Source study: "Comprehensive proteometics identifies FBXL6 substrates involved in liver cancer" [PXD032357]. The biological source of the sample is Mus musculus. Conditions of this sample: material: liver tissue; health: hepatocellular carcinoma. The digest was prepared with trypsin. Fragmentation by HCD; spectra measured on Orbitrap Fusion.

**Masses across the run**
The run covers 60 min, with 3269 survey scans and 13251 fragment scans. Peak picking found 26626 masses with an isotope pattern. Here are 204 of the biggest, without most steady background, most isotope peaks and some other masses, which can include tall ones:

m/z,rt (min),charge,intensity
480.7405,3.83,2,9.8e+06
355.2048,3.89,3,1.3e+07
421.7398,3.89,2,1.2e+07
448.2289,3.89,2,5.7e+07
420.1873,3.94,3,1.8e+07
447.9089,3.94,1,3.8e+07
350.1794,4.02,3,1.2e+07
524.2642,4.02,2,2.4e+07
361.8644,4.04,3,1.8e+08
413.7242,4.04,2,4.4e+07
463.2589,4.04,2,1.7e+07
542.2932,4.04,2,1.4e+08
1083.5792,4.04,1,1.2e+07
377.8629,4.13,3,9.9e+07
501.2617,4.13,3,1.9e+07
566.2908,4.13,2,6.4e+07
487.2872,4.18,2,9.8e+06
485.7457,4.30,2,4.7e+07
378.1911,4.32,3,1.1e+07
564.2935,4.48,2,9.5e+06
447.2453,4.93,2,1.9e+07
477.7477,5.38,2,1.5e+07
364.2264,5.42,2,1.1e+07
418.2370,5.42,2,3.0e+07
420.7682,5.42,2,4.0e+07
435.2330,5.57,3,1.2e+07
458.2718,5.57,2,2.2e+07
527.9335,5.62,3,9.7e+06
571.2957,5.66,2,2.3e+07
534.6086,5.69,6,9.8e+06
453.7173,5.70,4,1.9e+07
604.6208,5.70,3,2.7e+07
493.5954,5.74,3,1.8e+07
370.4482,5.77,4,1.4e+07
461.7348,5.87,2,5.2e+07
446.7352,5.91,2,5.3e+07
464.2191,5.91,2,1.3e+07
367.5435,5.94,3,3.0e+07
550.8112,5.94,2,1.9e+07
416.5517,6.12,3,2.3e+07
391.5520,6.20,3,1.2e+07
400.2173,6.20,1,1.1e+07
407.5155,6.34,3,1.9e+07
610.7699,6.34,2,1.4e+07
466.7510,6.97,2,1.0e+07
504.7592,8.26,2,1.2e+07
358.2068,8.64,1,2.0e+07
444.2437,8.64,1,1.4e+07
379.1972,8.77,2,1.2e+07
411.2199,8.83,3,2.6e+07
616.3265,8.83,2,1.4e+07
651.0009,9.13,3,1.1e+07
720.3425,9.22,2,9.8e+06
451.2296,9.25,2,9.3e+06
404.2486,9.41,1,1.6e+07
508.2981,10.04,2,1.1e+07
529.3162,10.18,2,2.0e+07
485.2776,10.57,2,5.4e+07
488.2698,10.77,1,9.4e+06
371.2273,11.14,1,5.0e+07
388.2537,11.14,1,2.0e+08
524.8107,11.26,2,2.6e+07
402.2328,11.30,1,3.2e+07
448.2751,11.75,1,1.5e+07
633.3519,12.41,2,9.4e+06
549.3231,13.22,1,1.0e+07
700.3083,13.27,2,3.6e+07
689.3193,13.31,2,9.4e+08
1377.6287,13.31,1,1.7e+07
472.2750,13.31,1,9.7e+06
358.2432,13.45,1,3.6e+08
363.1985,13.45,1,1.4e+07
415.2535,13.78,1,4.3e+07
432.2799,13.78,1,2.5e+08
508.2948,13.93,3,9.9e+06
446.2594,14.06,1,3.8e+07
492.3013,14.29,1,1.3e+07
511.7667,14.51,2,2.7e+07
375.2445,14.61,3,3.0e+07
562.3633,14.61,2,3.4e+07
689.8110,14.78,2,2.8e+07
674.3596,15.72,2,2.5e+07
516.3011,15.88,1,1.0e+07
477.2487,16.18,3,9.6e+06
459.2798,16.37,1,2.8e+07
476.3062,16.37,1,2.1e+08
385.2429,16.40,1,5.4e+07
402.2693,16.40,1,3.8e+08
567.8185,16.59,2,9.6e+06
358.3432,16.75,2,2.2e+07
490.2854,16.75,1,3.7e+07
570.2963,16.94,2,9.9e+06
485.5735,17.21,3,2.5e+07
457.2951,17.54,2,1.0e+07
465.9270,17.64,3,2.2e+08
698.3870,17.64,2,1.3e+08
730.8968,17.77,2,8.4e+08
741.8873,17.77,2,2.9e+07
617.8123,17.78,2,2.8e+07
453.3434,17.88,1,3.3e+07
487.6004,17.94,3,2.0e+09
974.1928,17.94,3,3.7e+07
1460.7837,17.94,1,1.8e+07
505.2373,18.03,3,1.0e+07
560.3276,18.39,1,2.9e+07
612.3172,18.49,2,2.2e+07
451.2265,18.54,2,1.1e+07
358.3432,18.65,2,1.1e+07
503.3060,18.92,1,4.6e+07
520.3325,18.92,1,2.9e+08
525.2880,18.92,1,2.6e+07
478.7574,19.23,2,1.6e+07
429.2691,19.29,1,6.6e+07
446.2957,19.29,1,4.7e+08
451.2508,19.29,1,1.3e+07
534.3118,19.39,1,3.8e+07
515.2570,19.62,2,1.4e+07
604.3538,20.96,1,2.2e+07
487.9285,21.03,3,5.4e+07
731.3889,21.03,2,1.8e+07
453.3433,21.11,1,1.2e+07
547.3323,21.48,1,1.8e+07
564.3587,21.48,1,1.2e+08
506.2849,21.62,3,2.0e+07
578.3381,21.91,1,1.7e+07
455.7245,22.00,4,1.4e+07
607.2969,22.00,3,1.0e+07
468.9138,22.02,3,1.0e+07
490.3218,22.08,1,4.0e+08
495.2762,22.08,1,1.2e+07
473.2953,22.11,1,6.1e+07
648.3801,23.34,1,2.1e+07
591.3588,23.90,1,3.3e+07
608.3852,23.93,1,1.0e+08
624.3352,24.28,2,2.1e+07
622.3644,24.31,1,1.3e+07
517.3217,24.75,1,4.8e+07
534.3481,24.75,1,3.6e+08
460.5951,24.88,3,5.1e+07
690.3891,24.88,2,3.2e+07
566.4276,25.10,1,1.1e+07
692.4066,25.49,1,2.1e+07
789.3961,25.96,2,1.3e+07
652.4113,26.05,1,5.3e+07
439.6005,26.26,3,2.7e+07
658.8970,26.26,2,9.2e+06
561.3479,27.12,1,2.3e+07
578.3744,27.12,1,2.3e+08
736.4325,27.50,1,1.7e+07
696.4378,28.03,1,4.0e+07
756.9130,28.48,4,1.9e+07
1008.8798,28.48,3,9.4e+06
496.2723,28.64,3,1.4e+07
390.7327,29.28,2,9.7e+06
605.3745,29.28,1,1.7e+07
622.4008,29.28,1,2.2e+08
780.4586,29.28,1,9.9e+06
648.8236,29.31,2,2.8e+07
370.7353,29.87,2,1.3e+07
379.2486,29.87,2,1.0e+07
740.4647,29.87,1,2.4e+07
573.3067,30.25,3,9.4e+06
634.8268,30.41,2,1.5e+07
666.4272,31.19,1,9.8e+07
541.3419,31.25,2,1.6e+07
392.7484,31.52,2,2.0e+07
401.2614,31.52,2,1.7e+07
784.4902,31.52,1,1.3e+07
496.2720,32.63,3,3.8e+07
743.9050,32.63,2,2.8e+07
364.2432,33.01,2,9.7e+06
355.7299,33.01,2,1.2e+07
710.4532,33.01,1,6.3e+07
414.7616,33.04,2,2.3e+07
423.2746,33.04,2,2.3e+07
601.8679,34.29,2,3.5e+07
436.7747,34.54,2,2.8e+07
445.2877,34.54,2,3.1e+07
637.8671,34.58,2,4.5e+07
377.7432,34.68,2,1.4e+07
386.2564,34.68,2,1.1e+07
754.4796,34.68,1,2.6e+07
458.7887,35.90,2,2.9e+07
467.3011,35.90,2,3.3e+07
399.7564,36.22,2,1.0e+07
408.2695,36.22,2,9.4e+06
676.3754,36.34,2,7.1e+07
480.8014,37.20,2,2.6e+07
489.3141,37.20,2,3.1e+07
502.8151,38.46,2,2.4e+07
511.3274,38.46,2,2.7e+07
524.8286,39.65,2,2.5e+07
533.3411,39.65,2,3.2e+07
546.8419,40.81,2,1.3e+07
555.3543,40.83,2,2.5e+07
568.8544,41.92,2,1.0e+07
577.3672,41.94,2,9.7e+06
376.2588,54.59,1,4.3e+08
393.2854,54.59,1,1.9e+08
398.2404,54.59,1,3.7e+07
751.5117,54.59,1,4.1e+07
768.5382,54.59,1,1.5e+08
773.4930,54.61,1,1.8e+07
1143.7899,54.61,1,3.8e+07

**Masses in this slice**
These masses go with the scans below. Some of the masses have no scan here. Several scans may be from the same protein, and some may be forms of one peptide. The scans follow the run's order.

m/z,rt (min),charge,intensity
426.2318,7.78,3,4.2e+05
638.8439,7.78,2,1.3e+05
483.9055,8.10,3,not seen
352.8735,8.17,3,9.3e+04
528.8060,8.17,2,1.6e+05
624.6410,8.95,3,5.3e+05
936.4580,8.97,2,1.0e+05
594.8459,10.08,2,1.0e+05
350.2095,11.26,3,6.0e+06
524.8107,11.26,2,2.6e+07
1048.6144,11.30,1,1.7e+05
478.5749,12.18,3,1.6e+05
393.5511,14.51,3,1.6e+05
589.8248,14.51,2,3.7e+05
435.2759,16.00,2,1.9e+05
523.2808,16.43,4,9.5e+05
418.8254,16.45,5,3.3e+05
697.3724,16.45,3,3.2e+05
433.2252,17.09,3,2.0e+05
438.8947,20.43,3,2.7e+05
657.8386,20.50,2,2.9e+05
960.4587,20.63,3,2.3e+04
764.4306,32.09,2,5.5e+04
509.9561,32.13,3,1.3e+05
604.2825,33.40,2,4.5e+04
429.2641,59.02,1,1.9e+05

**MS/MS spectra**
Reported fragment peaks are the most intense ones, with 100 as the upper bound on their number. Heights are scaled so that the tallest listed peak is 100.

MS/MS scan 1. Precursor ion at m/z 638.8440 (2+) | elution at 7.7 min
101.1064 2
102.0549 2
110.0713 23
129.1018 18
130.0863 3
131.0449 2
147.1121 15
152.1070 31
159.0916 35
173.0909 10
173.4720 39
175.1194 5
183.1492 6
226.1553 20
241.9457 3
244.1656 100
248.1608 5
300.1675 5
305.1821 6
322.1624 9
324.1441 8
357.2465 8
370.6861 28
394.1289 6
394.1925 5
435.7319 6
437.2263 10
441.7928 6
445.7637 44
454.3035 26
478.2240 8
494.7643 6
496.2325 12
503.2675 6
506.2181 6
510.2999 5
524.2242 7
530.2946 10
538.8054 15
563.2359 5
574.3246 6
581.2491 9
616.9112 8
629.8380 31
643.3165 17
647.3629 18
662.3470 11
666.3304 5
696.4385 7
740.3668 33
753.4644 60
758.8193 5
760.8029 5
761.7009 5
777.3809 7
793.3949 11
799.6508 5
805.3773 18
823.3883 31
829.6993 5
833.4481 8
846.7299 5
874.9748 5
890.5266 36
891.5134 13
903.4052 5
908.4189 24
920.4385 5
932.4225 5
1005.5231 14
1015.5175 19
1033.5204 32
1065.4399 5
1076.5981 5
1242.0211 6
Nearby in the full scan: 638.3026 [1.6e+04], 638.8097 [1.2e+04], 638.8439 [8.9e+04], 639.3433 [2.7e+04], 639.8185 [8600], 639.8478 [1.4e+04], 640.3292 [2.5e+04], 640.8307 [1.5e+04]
Ions assigned:
101.1064 → immonium K
102.0549 → a1
110.0713 → immonium H
129.1018 → y1-H2O
130.0863 → y1-NH3
147.1121 → y1
159.0916 → immonium W
173.0909 → a2
226.1553 → y2-H2O
244.1656 → y2
300.1675 → int GK[+114.0429]
324.1441 → int WH
357.2465 → y3
437.2263 → int HGK[+114.0429]
445.7637 → y7++
454.3035 → y4
496.2325 → a4
506.2181 → b4-H2O
510.2999 → int GK[+114.0429]PL
524.2242 → b4
530.2946 → y8-NH3++
538.8054 → y8++
563.2359 → b5-H2O
574.3246 → y9++
581.2491 → b5
629.8380 → precursor-H2O++
696.4385 → y5
753.4644 → y6
805.3773 → b6-H2O
823.3883 → b6
890.5266 → y7
903.4052 → b7-NH3
920.4385 → b7
1005.5231 → a8
1015.5175 → b8-H2O
1033.5204 → b8
1076.5981 → y8
Top hit: EAWHGK[+114.0429]PLPK [99%]

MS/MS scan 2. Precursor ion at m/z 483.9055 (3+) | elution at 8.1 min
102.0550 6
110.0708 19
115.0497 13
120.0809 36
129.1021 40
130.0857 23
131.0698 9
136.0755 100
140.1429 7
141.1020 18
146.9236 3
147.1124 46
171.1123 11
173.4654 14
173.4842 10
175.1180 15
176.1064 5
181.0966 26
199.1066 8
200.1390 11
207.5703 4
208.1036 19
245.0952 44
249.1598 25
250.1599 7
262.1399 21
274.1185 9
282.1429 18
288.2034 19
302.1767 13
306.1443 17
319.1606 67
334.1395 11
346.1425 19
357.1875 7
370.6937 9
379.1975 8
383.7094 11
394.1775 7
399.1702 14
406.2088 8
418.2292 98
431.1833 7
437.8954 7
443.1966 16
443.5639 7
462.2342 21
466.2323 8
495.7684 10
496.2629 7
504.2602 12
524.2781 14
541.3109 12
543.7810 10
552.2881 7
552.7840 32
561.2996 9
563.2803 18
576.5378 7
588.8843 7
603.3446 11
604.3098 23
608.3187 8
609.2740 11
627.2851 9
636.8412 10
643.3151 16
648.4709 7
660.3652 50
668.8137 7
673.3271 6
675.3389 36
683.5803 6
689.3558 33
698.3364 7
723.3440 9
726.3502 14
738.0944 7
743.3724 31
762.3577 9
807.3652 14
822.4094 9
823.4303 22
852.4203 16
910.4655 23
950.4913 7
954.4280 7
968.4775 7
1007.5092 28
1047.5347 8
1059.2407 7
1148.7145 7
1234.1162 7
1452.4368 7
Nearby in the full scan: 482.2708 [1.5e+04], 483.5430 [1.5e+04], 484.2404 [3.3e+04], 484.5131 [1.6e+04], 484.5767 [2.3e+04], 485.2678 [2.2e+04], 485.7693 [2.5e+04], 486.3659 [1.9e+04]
Ions assigned:
129.1021 → y1-H2O
130.0857 → y1-NH3
136.0755 → immonium Y
147.1124 → y1
171.1123 → int PT-CO
181.0966 → b2-CH4SO
199.1066 → int PT
245.0952 → b2
262.1399 → y2
282.1429 → b3-CH4SO
319.1606 → y3
346.1425 → b3
379.1975 → b4-CH4SO
406.2088 → int YK[+114.0429]
418.2292 → y4
443.1966 → b4
504.2602 → y8++
543.7810 → y9-H2O++
552.7840 → y9++
563.2803 → b6-CH4SO
609.2740 → b6-H2O
627.2851 → b6
660.3652 → y5
689.3558 → int PSYK[+114.0429]V
823.4303 → y6
910.4655 → y7
968.4775 → b8-CH4SO
1007.5092 → y8
Top hit: M[+15.9949]PTPPSYK[+114.0429]VGDK [99%]

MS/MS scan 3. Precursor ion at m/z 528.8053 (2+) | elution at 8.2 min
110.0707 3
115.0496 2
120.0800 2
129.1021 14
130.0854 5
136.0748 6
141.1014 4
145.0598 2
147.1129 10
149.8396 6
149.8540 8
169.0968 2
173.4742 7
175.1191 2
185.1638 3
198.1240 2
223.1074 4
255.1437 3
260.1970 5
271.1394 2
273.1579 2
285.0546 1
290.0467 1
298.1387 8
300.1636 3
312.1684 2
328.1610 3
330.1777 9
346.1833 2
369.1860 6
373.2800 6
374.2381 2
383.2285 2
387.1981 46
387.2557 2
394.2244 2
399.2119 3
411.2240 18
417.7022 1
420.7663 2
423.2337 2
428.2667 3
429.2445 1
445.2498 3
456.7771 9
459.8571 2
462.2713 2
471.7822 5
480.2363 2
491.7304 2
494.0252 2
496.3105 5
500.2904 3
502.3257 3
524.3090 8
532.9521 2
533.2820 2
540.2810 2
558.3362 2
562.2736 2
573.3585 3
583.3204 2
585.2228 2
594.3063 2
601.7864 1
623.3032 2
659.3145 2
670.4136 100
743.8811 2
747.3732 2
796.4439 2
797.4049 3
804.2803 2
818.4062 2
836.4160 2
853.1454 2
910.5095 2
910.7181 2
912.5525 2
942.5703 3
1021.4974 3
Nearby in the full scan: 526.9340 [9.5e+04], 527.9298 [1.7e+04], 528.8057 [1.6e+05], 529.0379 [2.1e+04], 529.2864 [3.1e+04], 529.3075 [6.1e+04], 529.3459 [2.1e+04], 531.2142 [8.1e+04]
Ions assigned:
129.1021 → y1-H2O
130.0854 → y1-NH3
141.1014 → int PA-CO
145.0598 → b2
147.1129 → y1
169.0968 → int PA
260.1970 → y2
298.1387 → int PAE
369.1860 → b3-H2O
373.2800 → y3
387.1981 → b3
399.2119 → b7++
411.2240 → int PAEL
456.7771 → y7++
502.3257 → y4
524.3090 → int PAELL
540.2810 → int K[+114.0429]PAE
573.3585 → y5
670.4136 → y6
797.4049 → b7
910.5095 → b8
912.5525 → y7
Top hit: SGK[+114.0429]PAELLK [99%]

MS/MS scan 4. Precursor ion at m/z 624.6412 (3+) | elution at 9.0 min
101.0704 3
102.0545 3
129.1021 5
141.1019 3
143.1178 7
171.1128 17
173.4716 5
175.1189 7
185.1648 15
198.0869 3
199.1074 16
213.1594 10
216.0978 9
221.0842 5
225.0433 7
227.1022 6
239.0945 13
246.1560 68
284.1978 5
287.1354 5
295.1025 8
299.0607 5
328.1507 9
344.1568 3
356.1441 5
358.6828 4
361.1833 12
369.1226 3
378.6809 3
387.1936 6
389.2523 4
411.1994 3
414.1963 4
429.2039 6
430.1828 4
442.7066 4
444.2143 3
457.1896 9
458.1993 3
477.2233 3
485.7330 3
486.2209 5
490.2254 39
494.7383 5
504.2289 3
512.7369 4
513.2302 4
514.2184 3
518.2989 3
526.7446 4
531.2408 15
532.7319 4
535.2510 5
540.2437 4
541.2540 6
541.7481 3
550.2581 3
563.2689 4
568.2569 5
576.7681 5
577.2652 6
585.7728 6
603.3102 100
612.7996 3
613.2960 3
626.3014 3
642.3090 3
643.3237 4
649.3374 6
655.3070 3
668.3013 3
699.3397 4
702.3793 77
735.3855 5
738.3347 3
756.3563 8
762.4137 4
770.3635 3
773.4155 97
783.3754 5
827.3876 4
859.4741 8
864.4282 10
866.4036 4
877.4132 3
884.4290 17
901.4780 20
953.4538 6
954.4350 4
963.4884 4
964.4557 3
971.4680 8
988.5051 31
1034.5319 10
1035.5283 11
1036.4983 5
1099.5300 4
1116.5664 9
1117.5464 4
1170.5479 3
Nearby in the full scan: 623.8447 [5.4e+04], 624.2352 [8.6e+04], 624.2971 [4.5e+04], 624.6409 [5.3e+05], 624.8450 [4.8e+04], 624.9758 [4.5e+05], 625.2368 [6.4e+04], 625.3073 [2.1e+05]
Ions assigned:
101.0704 → immonium Q
102.0545 → immonium E
171.1128 → a2
175.1189 → y1
185.1648 → int VI-CO
198.0869 → int QS-H2O
199.1074 → b2
213.1594 → int VI
216.0978 → int QS
227.1022 → int PE
246.1560 → y2
284.1978 → int AVI
287.1354 → int SQA
328.1507 → b3
344.1568 → y3-NH3
356.1441 → int PEE
361.1833 → y3
378.6809 → b6++
442.7066 → b7++
457.1896 → b4
477.2233 → b8-H2O++
486.2209 → b8++
490.2254 → y4
514.2184 → b5
541.2540 → b9-H2O++
550.2581 → b9++
576.7681 → b10-H2O++
577.2652 → b10-NH3++
585.7728 → b10++
603.3102 → y5
626.3014 → b11-H2O++
655.3070 → int PEEGK[+114.0429]
702.3793 → y6
738.3347 → b6-H2O
756.3563 → b6
773.4155 → y7
866.4036 → b7-H2O
877.4132 → y15-NH3++
901.4780 → y8
988.5051 → y9
1099.5300 → y10-NH3
1116.5664 → y10
1170.5479 → b10
Top hit: TPEEGK[+114.0429]QSQAVIEDAR [99%]

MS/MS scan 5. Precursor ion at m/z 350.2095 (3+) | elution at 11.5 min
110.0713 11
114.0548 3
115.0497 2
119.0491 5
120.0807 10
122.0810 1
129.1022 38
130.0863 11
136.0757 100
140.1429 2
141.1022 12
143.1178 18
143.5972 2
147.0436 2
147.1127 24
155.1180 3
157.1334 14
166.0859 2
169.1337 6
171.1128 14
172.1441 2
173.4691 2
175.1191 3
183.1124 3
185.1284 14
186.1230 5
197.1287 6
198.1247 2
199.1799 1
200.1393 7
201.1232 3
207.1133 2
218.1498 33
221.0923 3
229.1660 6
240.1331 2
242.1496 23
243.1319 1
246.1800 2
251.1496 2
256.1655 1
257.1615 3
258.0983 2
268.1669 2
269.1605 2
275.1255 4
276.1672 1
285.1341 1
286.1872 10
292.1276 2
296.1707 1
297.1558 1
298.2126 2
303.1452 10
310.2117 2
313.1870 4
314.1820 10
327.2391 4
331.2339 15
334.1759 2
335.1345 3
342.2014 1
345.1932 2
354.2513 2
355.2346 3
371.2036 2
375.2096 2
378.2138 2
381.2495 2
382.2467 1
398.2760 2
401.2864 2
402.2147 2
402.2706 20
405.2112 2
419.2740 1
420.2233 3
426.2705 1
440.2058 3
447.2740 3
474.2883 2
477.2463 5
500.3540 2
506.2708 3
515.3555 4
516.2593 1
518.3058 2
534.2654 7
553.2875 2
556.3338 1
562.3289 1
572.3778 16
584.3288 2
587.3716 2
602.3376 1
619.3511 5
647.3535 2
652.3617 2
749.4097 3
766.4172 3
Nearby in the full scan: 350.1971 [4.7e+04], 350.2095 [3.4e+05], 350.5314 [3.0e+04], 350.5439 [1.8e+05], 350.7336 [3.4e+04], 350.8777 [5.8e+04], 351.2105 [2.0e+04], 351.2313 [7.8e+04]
Ions assigned:
129.1022 → y1-H2O
130.0863 → y1-NH3
136.0757 → immonium Y
143.1178 → int GL-CO
147.1127 → y1
157.1334 → int LA-CO
171.1128 → int GL
185.1284 → int LA
200.1393 → y2-H2O
201.1232 → y2-NH3
218.1498 → y2
221.0923 → int YG
242.1496 → int GLA
256.1655 → int ALA
286.1872 → a2
292.1276 → int AYG
296.1707 → b2-H2O
297.1558 → b2-NH3
298.2126 → int LAL
314.1820 → b2
331.2339 → y3
334.1759 → int YGL
355.2346 → int GLAL
402.2706 → y4
405.2112 → int AYGL
477.2463 → b3
506.2708 → a4
515.3555 → y5
516.2593 → b4-H2O
534.2654 → b4
572.3778 → y6
647.3535 → b5
Top hit: K[+114.0429]AYGLALAK [99%]

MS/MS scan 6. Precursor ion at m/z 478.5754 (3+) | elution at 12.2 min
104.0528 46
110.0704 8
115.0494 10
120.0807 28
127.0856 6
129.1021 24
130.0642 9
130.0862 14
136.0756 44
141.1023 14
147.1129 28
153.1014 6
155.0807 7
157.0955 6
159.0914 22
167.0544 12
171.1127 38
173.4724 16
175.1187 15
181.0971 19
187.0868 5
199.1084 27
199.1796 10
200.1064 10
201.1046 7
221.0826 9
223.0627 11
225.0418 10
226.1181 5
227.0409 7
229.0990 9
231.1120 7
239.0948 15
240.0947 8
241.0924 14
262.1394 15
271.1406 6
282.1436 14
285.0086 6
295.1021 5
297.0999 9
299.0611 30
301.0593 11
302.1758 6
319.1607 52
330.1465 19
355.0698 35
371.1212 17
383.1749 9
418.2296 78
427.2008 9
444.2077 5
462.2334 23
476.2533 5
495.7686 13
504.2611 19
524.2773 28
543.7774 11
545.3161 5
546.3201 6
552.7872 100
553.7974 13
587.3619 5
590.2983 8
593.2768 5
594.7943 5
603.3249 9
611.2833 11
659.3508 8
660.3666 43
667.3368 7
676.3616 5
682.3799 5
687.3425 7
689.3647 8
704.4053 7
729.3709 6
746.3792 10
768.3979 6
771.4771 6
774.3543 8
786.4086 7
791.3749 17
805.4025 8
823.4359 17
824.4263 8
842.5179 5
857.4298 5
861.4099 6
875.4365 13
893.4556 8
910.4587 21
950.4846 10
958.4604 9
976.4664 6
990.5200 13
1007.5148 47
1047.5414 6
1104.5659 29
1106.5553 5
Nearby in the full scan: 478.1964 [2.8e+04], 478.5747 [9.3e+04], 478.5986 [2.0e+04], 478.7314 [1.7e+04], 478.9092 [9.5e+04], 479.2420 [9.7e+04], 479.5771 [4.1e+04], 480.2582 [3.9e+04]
Relative to scan 2, this peptide measures about 15.99 Da lighter. Recurring here: scan 2's y3, y4, y5, y6, y7, y8, y8++ and y9++. Shifted by that mass: that scan's b2 to 229.0990, b3 to 330.1465, b4 to 427.2008, b6 to 611.2833.
Ions assigned:
104.0528 → immonium M
129.1021 → y1-H2O
130.0862 → y1-NH3
136.0756 → immonium Y
147.1129 → y1
157.0955 → int VG
171.1127 → int PT-CO
181.0971 → int PT-H2O
199.1084 → int PT
201.1046 → a2
229.0990 → b2
262.1394 → y2
282.1436 → int PPS
319.1607 → y3
330.1465 → b3
418.2296 → y4
427.2008 → b4
504.2611 → y8++
543.7774 → y9-H2O++
552.7872 → y9++
593.2768 → b6-H2O
594.7943 → y10-NH3++
611.2833 → b6
660.3666 → y5
687.3425 → int PPSYK[+114.0429]
689.3647 → int PSYK[+114.0429]V
746.3792 → int PSYK[+114.0429]VG
774.3543 → b7
786.4086 → int PPSYK[+114.0429]V
823.4359 → y6
910.4587 → y7
1007.5148 → y8
1104.5659 → y9
Top hit: MPTPPSYK[+114.0429]VGDK [99%]

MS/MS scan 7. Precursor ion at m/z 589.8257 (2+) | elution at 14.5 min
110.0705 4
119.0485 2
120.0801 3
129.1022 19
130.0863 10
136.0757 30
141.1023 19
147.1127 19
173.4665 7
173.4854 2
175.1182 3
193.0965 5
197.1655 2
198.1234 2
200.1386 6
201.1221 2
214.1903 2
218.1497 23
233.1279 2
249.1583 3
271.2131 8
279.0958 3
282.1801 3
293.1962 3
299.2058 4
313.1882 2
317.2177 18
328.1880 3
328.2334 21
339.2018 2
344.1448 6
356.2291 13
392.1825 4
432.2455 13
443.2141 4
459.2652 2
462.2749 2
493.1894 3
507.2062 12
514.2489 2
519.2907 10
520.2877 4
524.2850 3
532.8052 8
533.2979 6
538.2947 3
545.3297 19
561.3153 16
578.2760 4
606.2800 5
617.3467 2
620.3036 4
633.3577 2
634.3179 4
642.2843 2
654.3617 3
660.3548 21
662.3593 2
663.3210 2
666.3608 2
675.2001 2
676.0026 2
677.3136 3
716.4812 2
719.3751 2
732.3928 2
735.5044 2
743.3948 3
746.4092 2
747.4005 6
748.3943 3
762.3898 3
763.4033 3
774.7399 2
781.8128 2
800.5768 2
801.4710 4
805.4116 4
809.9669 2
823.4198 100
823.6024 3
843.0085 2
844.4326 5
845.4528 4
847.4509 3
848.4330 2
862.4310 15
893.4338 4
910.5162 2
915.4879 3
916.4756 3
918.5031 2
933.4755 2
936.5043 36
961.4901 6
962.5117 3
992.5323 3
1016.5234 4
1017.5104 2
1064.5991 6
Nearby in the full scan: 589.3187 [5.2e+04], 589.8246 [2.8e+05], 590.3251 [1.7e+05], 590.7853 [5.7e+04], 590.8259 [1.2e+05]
Ions assigned:
129.1022 → y1-H2O
130.0863 → y1-NH3
136.0757 → immonium Y
147.1127 → y1
200.1386 → y2-H2O
201.1221 → y2-NH3
218.1497 → y2
279.0958 → int YD
299.2058 → y3-H2O
317.2177 → y3
328.1880 → int IDV
328.2334 → a2
339.2018 → b2-NH3
344.1448 → int DID
356.2291 → b2
392.1825 → int LYD
432.2455 → y4
443.2141 → int DIDV
507.2062 → int YDID
519.2907 → b3
545.3297 → y5
634.3179 → b4
660.3548 → y6
747.4005 → b5
805.4116 → y7-H2O
823.4198 → y7
862.4310 → b6
936.5043 → y8
961.4901 → b7
Top hit: K[+114.0429]LYDIDVAK [99%]

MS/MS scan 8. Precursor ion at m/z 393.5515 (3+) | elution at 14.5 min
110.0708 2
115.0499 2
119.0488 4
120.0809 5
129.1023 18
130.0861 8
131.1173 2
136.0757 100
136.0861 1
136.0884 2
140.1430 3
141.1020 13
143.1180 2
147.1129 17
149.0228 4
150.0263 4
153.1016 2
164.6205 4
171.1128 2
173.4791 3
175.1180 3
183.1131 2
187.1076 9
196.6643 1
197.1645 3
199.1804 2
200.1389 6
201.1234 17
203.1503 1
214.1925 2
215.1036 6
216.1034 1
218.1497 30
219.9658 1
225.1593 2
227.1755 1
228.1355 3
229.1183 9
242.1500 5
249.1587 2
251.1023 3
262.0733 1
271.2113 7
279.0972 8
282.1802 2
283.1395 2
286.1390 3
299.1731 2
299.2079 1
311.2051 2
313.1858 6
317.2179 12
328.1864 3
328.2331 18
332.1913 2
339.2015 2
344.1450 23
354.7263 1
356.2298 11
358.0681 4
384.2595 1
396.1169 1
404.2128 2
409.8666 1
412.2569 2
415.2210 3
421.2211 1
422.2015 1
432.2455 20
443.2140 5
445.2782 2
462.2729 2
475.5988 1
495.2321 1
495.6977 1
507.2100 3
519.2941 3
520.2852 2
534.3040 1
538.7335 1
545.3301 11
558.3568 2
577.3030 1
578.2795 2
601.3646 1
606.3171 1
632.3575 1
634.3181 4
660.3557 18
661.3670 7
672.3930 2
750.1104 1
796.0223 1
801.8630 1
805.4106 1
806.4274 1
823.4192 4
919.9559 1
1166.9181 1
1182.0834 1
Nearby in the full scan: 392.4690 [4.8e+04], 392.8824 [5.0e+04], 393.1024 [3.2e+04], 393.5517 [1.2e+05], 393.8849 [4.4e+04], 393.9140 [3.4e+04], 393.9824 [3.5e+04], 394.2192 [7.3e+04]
The same neutral mass as scan 7, in a different charge state and at about the same time. Shared peaks include that scan's b4, y1, y2, y3, y4, y5, y6 and y7.
Ions assigned:
129.1023 → y1-H2O
130.0861 → y1-NH3
136.0757 → immonium Y
143.1180 → int VA-CO
147.1129 → y1
171.1128 → int VA
187.1076 → int DV-CO
200.1389 → y2-H2O
201.1234 → y2-NH3
215.1036 → int DV
218.1497 → y2
229.1183 → int DI
251.1023 → int YD-CO
279.0972 → int YD
286.1390 → int DVA
299.2079 → y3-H2O
317.2179 → y3
328.1864 → int IDV
328.2331 → a2
339.2015 → b2-NH3
344.1450 → int DID
356.2298 → b2
415.2210 → y4-NH3
432.2455 → y4
443.2140 → int DIDV
507.2100 → int YDID
519.2941 → b3
545.3301 → y5
634.3181 → b4
660.3557 → y6
805.4106 → y7-H2O
823.4192 → y7
Top hit: K[+114.0429]LYDIDVAK [99%]

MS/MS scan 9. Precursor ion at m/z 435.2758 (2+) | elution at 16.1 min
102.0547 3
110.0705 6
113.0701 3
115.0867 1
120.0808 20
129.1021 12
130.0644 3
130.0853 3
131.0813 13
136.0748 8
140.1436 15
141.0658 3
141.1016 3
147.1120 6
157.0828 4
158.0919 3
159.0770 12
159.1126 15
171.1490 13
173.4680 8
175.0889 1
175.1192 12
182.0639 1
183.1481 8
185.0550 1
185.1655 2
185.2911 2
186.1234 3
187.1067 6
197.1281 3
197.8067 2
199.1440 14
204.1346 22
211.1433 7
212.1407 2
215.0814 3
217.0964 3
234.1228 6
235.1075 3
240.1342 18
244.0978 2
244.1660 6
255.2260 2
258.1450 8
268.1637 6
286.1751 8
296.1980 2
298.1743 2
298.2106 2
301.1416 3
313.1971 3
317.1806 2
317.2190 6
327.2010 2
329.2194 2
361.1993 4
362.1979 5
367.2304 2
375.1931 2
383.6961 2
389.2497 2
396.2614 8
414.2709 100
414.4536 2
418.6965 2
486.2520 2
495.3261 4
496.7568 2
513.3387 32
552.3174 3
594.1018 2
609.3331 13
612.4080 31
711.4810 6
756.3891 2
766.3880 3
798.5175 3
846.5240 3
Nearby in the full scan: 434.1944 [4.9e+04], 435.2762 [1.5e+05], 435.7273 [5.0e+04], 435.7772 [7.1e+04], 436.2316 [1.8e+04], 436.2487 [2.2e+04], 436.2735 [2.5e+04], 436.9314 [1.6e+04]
Ions assigned:
129.1021 → y1-H2O
130.0853 → y1-NH3
131.0813 → a2
141.0658 → b2-H2O
147.1120 → y1
159.0770 → b2
171.1490 → int VV-CO
183.1481 → int PL-CO
186.1234 → y2-H2O
187.1067 → y2-NH3
197.1281 → int VP
199.1440 → int VV
204.1346 → y2
211.1433 → int PL
240.1342 → b3-H2O
258.1450 → b3
268.1637 → int PLG
286.1751 → int SVV
296.1980 → int VVP
298.2106 → int VVV
317.2190 → y3
396.2614 → y4-H2O
414.2709 → y4
513.3387 → y5
612.4080 → y6
711.4810 → y7
798.5175 → y8
Top hit: ASVVVPLGK [99%]

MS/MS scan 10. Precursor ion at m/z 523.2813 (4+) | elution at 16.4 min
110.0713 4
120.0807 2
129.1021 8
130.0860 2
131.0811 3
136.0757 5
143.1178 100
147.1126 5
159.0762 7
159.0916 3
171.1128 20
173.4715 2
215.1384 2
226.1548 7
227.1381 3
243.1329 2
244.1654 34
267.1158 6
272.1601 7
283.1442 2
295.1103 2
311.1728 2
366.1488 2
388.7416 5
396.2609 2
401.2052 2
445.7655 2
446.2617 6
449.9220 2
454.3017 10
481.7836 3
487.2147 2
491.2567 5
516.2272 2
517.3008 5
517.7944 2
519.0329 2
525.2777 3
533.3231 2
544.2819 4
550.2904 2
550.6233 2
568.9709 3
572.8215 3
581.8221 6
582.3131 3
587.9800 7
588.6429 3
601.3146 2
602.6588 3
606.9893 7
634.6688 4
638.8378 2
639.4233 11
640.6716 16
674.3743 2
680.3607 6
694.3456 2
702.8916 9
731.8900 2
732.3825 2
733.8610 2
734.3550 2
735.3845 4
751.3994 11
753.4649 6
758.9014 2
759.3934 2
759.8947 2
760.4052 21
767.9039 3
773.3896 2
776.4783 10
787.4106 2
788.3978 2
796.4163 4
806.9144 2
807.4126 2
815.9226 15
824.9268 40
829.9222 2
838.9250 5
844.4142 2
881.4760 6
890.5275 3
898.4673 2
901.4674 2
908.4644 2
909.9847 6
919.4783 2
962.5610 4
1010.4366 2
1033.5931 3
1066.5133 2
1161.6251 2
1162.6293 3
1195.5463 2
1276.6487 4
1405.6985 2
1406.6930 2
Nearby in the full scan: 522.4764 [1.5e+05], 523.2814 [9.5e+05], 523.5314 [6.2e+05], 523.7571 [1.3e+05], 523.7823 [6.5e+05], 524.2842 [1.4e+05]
Against scan 1, the neutral mass is about 813.42 Da heavier. Shared peaks include scan 1's y1, y2 and y4.
Ions assigned:
110.0713 → immonium H
129.1021 → y1-H2O
130.0860 → y1-NH3
131.0811 → int TG-CO
143.1178 → a2
147.1126 → y1
159.0762 → int TG
159.0916 → immonium W
171.1128 → b2
215.1384 → int IT
226.1548 → y2-H2O
227.1381 → y2-NH3
243.1329 → int IE
244.1654 → y2
272.1601 → b3
311.1728 → b4-H2O
388.7416 → y7++
396.2609 → int GKPL
401.2052 → int TGIE
454.3017 → y4
481.7836 → y8++
487.2147 → int EDK[+114.0429]
517.3008 → y9++
550.2904 → y13+++
550.6233 → y13+++ M+1
572.8215 → y10-H2O++
581.8221 → y10++
587.9800 → y14+++
606.9893 → y15+++
639.4233 → y6
640.6716 → y16+++
702.8916 → y11++
751.3994 → y12-H2O++
760.4052 → y12++
776.4783 → y7
815.9226 → y13-H2O++
824.9268 → y13++
881.4760 → y14++
901.4674 → y15-NH3++
909.9847 → y15++
962.5610 → y8
1033.5931 → y9
1162.6293 → y10
Top hit: GITGIEDK[+114.0429]EAWHGKPLPK [99%]
Probable co-eluting peptide: M[+15.9949]FASFPTTK, 2+, precursor 523.25. Ions: b2 295.1103, b3 366.1488, y4 446.2617, y6 680.3607, y8 898.4673

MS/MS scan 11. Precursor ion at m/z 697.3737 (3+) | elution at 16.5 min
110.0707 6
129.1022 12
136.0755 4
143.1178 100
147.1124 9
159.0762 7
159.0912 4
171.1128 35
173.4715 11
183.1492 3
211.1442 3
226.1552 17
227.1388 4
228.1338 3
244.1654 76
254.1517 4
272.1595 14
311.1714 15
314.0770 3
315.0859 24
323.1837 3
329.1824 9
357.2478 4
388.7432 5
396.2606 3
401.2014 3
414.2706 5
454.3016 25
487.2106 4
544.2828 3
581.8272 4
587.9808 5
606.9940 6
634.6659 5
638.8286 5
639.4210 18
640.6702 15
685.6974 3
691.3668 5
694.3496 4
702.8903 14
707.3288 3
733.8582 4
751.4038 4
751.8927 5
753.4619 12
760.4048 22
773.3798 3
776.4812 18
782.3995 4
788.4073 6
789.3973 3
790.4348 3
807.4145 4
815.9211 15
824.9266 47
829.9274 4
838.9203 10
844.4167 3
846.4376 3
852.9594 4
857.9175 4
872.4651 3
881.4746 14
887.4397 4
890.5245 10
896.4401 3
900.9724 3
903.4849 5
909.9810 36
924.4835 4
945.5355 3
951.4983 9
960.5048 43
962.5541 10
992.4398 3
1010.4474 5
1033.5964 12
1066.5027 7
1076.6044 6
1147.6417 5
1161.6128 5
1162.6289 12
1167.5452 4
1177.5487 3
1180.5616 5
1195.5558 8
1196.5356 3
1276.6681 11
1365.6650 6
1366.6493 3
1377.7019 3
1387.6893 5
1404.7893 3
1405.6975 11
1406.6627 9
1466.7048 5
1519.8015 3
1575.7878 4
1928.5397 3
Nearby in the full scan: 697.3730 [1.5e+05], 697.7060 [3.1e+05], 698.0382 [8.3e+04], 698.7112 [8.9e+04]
The same neutral mass as scan 10, in a different charge state and at about the same time. Recurring here: that scan's y10, y10++, y11++, y12++, y13++, y14++, y15++ and y16+++.
Ions assigned:
110.0707 → immonium H
129.1022 → y1-H2O
143.1178 → a2
147.1124 → y1
159.0762 → int TG
159.0912 → immonium W
171.1128 → b2
183.1492 → int PL-CO
211.1442 → int PL
226.1552 → y2-H2O
227.1388 → y2-NH3
244.1654 → y2
254.1517 → b3-H2O
272.1595 → b3
311.1714 → b4-H2O
323.1837 → int HGK
329.1824 → b4
357.2478 → y3
388.7432 → y7++
396.2606 → int GKPL
401.2014 → int TGIE
454.3016 → y4
581.8272 → y10++
639.4210 → y6
640.6702 → y16+++
691.3668 → precursor-H2O+++
702.8903 → y11++
751.4038 → y12-H2O++
751.8927 → y12-NH3++
760.4048 → y12++
776.4812 → y7
815.9211 → y13-H2O++
824.9266 → y13++
872.4651 → y14-H2O++
881.4746 → y14++
900.9724 → y15-H2O++
909.9810 → y15++
945.5355 → y8-NH3
951.4983 → y16-H2O++
960.5048 → y16++
962.5541 → y8
1033.5964 → y9
1162.6289 → y10
1404.7893 → y11
1519.8015 → y12
Top hit: GITGIEDK[+114.0429]EAWHGKPLPK [99%]

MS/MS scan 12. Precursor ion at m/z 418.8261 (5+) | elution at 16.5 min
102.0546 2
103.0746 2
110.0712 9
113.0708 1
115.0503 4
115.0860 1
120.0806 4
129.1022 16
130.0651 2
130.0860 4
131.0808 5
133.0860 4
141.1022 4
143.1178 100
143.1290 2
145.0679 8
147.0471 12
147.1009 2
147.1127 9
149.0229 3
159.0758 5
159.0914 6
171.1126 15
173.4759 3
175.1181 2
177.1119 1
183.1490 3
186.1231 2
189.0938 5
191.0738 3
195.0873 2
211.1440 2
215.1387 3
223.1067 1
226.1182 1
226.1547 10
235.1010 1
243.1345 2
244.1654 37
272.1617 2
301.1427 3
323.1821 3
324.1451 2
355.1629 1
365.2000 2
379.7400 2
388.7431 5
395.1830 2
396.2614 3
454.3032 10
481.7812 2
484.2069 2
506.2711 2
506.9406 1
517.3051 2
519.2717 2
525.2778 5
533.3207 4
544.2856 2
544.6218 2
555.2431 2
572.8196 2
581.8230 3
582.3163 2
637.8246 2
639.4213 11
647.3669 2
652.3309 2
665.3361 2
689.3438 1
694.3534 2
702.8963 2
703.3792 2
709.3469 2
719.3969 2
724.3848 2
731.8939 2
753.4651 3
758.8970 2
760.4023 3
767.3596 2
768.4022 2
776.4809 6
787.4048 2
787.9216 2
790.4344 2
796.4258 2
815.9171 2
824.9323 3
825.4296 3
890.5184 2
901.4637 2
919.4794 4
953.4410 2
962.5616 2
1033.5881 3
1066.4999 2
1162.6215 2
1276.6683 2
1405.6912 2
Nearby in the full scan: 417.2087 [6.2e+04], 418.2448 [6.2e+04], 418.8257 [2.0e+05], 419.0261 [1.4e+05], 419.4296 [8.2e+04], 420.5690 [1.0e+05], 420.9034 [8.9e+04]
Same neutral mass as scan 10, in a different charge state and at about the same time. Shared peaks include that scan's y8++, y9, y9++, y10, y10++, y11++, y12++ and y13++.
Ions assigned:
102.0546 → immonium E
110.0712 → immonium H
129.1022 → y1-H2O
130.0860 → y1-NH3
131.0808 → int TG-CO
143.1178 → a2
147.1127 → y1
159.0758 → int TG
159.0914 → immonium W
171.1126 → b2
183.1490 → int PL-CO
186.1231 → int GK
195.0873 → int HG
211.1440 → int PL
215.1387 → int IT
226.1547 → y2-H2O
243.1345 → int IE
244.1654 → y2
272.1617 → b3
323.1821 → int HGK
324.1451 → int WH
388.7431 → y7++
395.1830 → int AWH
396.2614 → int GKPL
454.3032 → y4
481.7812 → y8++
517.3051 → y9++
572.8196 → y10-H2O++
581.8230 → y10++
639.4213 → y6
702.8963 → y11++
760.4023 → y12++
776.4809 → y7
815.9171 → y13-H2O++
824.9323 → y13++
825.4296 → y13++ M+1
901.4637 → y15-NH3++
962.5616 → y8
1033.5881 → y9
1162.6215 → y10
Top hit: GITGIEDK[+114.0429]EAWHGKPLPK [99%]

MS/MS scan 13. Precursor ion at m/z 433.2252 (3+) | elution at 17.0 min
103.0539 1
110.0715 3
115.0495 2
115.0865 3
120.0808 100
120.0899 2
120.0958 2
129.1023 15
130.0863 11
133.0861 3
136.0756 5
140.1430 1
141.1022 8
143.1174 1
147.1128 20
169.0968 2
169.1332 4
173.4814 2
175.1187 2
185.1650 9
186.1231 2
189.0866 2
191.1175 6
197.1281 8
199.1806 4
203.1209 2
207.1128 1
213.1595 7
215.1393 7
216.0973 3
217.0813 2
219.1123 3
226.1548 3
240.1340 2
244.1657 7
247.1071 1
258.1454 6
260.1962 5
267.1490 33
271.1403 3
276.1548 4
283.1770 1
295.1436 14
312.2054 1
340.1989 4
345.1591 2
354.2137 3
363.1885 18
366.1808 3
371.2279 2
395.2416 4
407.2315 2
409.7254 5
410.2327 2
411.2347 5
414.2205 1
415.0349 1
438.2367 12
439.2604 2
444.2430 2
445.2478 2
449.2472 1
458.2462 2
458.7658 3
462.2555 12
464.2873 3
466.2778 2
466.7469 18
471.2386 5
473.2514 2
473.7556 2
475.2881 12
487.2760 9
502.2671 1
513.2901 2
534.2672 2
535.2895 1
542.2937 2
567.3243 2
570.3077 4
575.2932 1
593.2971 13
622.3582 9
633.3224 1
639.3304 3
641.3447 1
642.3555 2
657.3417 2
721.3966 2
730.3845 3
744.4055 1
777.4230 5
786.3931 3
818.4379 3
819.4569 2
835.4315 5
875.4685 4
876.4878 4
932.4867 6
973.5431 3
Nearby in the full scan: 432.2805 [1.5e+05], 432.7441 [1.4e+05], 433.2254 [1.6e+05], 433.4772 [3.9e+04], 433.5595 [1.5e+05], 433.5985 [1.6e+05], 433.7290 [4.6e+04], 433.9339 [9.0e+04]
Ions assigned:
120.0808 → immonium F
129.1023 → y1-H2O
130.0863 → y1-NH3
141.1022 → int AP-CO
147.1128 → y1
169.0968 → int AP
189.0866 → int SE-CO
191.1175 → int FA-CO
217.0813 → int SE
219.1123 → int FA
258.1454 → y2-H2O
267.1490 → a2
276.1548 → y2
295.1436 → b2
312.2054 → int PK[+114.0429]-CO
340.1989 → int PK[+114.0429]
363.1885 → y3
366.1808 → b3
411.2347 → int APK[+114.0429]
444.2430 → y4-H2O
462.2555 → y4
466.7469 → y7++
471.2386 → int PK[+114.0429]M
473.2514 → int K[+114.0429]MV
502.2671 → y8++
570.3077 → int PK[+114.0429]MV
593.2971 → y5
657.3417 → int PK[+114.0429]MVS
835.4315 → y6
932.4867 → y7
Top hit: FFAPK[+114.0429]MVSEK [99%]

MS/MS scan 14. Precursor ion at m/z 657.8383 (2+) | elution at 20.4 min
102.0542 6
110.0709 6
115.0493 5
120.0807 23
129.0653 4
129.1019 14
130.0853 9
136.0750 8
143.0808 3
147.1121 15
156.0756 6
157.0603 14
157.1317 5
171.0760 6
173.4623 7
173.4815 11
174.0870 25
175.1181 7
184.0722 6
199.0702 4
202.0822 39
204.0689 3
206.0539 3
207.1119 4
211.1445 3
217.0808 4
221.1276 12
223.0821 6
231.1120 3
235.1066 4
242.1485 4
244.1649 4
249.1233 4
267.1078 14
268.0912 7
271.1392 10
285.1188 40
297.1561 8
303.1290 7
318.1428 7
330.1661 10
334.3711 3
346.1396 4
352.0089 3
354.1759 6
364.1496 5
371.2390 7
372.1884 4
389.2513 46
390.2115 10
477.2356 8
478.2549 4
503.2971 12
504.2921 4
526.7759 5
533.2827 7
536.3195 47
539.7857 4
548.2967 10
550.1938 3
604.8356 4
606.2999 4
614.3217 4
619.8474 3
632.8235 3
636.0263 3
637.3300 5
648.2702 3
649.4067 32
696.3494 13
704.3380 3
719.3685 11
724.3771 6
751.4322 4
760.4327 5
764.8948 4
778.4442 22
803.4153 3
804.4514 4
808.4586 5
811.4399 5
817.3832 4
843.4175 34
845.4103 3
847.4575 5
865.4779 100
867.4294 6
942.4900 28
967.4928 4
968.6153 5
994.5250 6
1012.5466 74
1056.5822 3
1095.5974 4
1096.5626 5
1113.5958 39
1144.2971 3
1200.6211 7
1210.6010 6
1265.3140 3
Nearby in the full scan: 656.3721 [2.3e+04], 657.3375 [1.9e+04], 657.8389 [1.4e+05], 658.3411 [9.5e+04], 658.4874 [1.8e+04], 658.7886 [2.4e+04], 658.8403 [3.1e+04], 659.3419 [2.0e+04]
Ions assigned:
102.0542 → immonium E
120.0807 → immonium F
129.1019 → y1-H2O
130.0853 → y1-NH3
147.1121 → y1
174.0870 → a2
184.0722 → b2-H2O
199.0702 → int SE-H2O
202.0822 → b2
207.1119 → int FS-CO
217.0808 → int SE
221.1276 → int TF-CO
231.1120 → int TF-H2O
235.1066 → int FS
249.1233 → int TF
285.1188 → b3-H2O
303.1290 → b3
330.1661 → int SEL
346.1396 → int FSE-H2O
364.1496 → int FSE
371.2390 → y2-H2O
389.2513 → y2
390.2115 → int FK[+114.0429]
477.2356 → int FSEL
503.2971 → int LFK[+114.0429]
536.3195 → y3
548.2967 → y8-H2O++
648.2702 → b6-H2O
649.4067 → y4
760.4327 → y5-H2O
778.4442 → y5
865.4779 → y6
994.5250 → y7-H2O
1012.5466 → y7
1096.5626 → y8-NH3
1113.5958 → y8
1200.6211 → y9
Top hit: NSTFSELFK[+114.0429]K [99%]

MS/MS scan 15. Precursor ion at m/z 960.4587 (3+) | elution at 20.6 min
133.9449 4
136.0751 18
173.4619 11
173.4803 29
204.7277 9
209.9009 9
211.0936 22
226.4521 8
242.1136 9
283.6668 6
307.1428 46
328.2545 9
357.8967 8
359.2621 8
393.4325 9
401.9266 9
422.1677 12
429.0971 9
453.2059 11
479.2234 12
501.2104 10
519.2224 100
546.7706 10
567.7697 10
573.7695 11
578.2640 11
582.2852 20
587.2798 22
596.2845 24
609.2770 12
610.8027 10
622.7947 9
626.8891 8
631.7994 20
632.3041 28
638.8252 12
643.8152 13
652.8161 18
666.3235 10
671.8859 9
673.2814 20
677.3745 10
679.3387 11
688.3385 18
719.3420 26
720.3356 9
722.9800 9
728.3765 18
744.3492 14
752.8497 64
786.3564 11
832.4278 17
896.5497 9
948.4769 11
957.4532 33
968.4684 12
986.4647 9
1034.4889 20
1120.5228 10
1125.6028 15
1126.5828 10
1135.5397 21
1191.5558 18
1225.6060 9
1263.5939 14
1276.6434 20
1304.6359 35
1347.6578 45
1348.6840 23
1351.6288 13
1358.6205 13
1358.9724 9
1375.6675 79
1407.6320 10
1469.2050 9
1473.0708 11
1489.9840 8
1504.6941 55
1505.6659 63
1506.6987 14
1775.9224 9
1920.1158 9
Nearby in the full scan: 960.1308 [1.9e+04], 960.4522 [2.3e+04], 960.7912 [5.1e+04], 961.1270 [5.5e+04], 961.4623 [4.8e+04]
Ions assigned:
136.0751 → immonium Y
242.1136 → int PGS
307.1428 → y2
422.1677 → y3
479.2234 → b9++
501.2104 → y4-H2O
519.2224 → y4
587.2798 → b11-H2O++
596.2845 → b11++
632.3041 → y5
643.8152 → b12-H2O++
652.8161 → b12++
679.3387 → b13-H2O++
688.3385 → b13++
719.3420 → y6
728.3765 → b6
744.3492 → y14-NH3++
752.8497 → y14++
832.4278 → y7
957.4532 → b9
1034.4889 → y9
1120.5228 → b10
1135.5397 → y10
1191.5558 → b11
1263.5939 → y11
1276.6434 → a12
1304.6359 → b12
1358.6205 → b13-NH3
1375.6675 → b13
1407.6320 → y13
1504.6941 → y14
Top hit: RNTGGK[+114.0429]GGDYALAPGSQTSDLSLPDC[+57.0215]K [99%]

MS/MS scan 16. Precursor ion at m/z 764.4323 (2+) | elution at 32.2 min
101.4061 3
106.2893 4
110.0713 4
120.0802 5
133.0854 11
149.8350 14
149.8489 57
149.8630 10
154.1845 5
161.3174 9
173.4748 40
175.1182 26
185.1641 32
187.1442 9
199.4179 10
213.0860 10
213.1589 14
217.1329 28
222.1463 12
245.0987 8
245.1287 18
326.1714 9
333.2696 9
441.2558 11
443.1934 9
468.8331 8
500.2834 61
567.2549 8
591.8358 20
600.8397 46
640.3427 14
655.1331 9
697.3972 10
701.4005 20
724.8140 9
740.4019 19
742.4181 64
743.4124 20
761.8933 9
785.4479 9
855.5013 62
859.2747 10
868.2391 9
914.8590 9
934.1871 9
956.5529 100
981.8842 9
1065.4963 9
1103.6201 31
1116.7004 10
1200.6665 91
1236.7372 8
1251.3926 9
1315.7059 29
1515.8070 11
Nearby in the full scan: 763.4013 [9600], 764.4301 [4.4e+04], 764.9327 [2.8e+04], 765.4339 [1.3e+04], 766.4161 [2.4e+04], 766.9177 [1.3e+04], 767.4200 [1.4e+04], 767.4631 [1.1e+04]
Ions assigned:
120.0802 → immonium F
175.1182 → y1
185.1641 → a2
213.0860 → int DP
213.1589 → b2
217.1329 → int PF-CO
245.1287 → int PF
326.1714 → int LDP
500.2834 → y4
591.8358 → y9-H2O++
600.8397 → y9++
701.4005 → int PFTIK[+114.0429]
742.4181 → y5
855.5013 → y6
956.5529 → y7
1103.6201 → y8
1200.6665 → y9
1315.7059 → y10
Top hit: VLDPFTIK[+114.0429]PLDR [99%]

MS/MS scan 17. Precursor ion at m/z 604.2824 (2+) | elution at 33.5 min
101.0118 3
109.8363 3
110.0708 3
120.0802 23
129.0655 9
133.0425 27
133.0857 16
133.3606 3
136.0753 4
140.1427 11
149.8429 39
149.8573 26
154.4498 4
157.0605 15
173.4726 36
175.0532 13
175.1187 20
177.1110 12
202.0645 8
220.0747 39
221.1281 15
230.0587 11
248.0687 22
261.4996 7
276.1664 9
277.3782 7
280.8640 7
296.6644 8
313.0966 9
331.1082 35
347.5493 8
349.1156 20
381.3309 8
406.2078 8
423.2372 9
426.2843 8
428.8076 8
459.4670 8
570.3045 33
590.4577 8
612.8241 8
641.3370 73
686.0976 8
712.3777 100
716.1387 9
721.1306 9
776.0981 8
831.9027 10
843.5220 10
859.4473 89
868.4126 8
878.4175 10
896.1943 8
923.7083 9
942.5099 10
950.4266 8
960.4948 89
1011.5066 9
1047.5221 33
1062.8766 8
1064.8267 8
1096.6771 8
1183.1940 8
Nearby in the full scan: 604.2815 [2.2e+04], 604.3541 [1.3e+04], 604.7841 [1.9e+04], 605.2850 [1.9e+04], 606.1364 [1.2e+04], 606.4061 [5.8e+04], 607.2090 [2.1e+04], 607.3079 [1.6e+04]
Ions assigned:
120.0802 → immonium F
133.0425 → a1
175.1187 → y1
220.0747 → a2
230.0587 → b2-H2O
248.0687 → b2
276.1664 → y2
331.1082 → b3-H2O
349.1156 → b3
406.2078 → y3-NH3
423.2372 → y3
570.3045 → y4
641.3370 → y5
712.3777 → y6
859.4473 → y7
960.4948 → y8
1047.5221 → y9
Top hit: C[+57.0215]STFAAFFTR [99%]

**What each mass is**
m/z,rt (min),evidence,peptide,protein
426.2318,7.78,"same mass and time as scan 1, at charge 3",EAWHGK[+114.0429]PLPK,Tkt
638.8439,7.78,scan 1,EAWHGK[+114.0429]PLPK,Tkt
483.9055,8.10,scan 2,M[+15.9949]PTPPSYK[+114.0429]VGDK,Tkt
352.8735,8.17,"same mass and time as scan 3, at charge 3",SGK[+114.0429]PAELLK,Tkt
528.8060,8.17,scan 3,SGK[+114.0429]PAELLK,Tkt
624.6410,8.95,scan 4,TPEEGK[+114.0429]QSQAVIEDAR,Iqgap2
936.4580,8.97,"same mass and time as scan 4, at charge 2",TPEEGK[+114.0429]QSQAVIEDAR,Iqgap2
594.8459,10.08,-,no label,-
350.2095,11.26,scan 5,K[+114.0429]AYGLALAK,Tkt
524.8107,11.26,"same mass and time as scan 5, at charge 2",K[+114.0429]AYGLALAK,Tkt
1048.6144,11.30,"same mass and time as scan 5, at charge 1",K[+114.0429]AYGLALAK,Tkt
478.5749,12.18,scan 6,MPTPPSYK[+114.0429]VGDK,Tkt
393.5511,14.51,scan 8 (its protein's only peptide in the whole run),K[+114.0429]LYDIDVAK,Rpl23a (rests on one peptide)
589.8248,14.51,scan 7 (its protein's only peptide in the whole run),K[+114.0429]LYDIDVAK,Rpl23a (rests on one peptide)
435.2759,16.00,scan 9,ASVVVPLGK,H2-K1 (or a close relative)
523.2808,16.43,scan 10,GITGIEDK[+114.0429]EAWHGKPLPK,Tkt
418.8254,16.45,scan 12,GITGIEDK[+114.0429]EAWHGKPLPK,Tkt
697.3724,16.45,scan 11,GITGIEDK[+114.0429]EAWHGKPLPK,Tkt
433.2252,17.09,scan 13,FFAPK[+114.0429]MVSEK,Iqgap2
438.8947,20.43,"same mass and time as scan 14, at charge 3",NSTFSELFK[+114.0429]K,Tkt
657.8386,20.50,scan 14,NSTFSELFK[+114.0429]K,Tkt
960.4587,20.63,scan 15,RNTGGK[+114.0429]GGDYALAPGSQTSDLSLPDC[+57.0215]K,H2-K1
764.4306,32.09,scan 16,VLDPFTIK[+114.0429]PLDR,Tkt
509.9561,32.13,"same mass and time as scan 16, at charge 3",VLDPFTIK[+114.0429]PLDR,Tkt
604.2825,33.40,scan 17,C[+57.0215]STFAAFFTR,Tkt
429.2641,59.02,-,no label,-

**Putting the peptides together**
- Scans 1, 2, 3, 5, 6, 10, 11, 12, 14, 16 and 17: 8 peptides of Transketolase (Tkt, P40142). These scans cover residues 247-264, 303-314, 319-327, 344-353, 386-395, 531-542 and 595-603 of its 623 residues.
- Scans 4 and 13: 2 peptides of Ras GTPase-activating-like protein IQGAP2 (Iqgap2, Q3UQ44). These scans cover residues 81-90 and 1349-1364 of its 1575 residues.
- Scans 9 and 15: 2 peptides of H-2 class I histocompatibility antigen, K-B alpha chain (H2-K1, P01901). These scans cover residues 266-274 and 333-359 of its 369 residues. 1 of the peptides could also come from a close relative.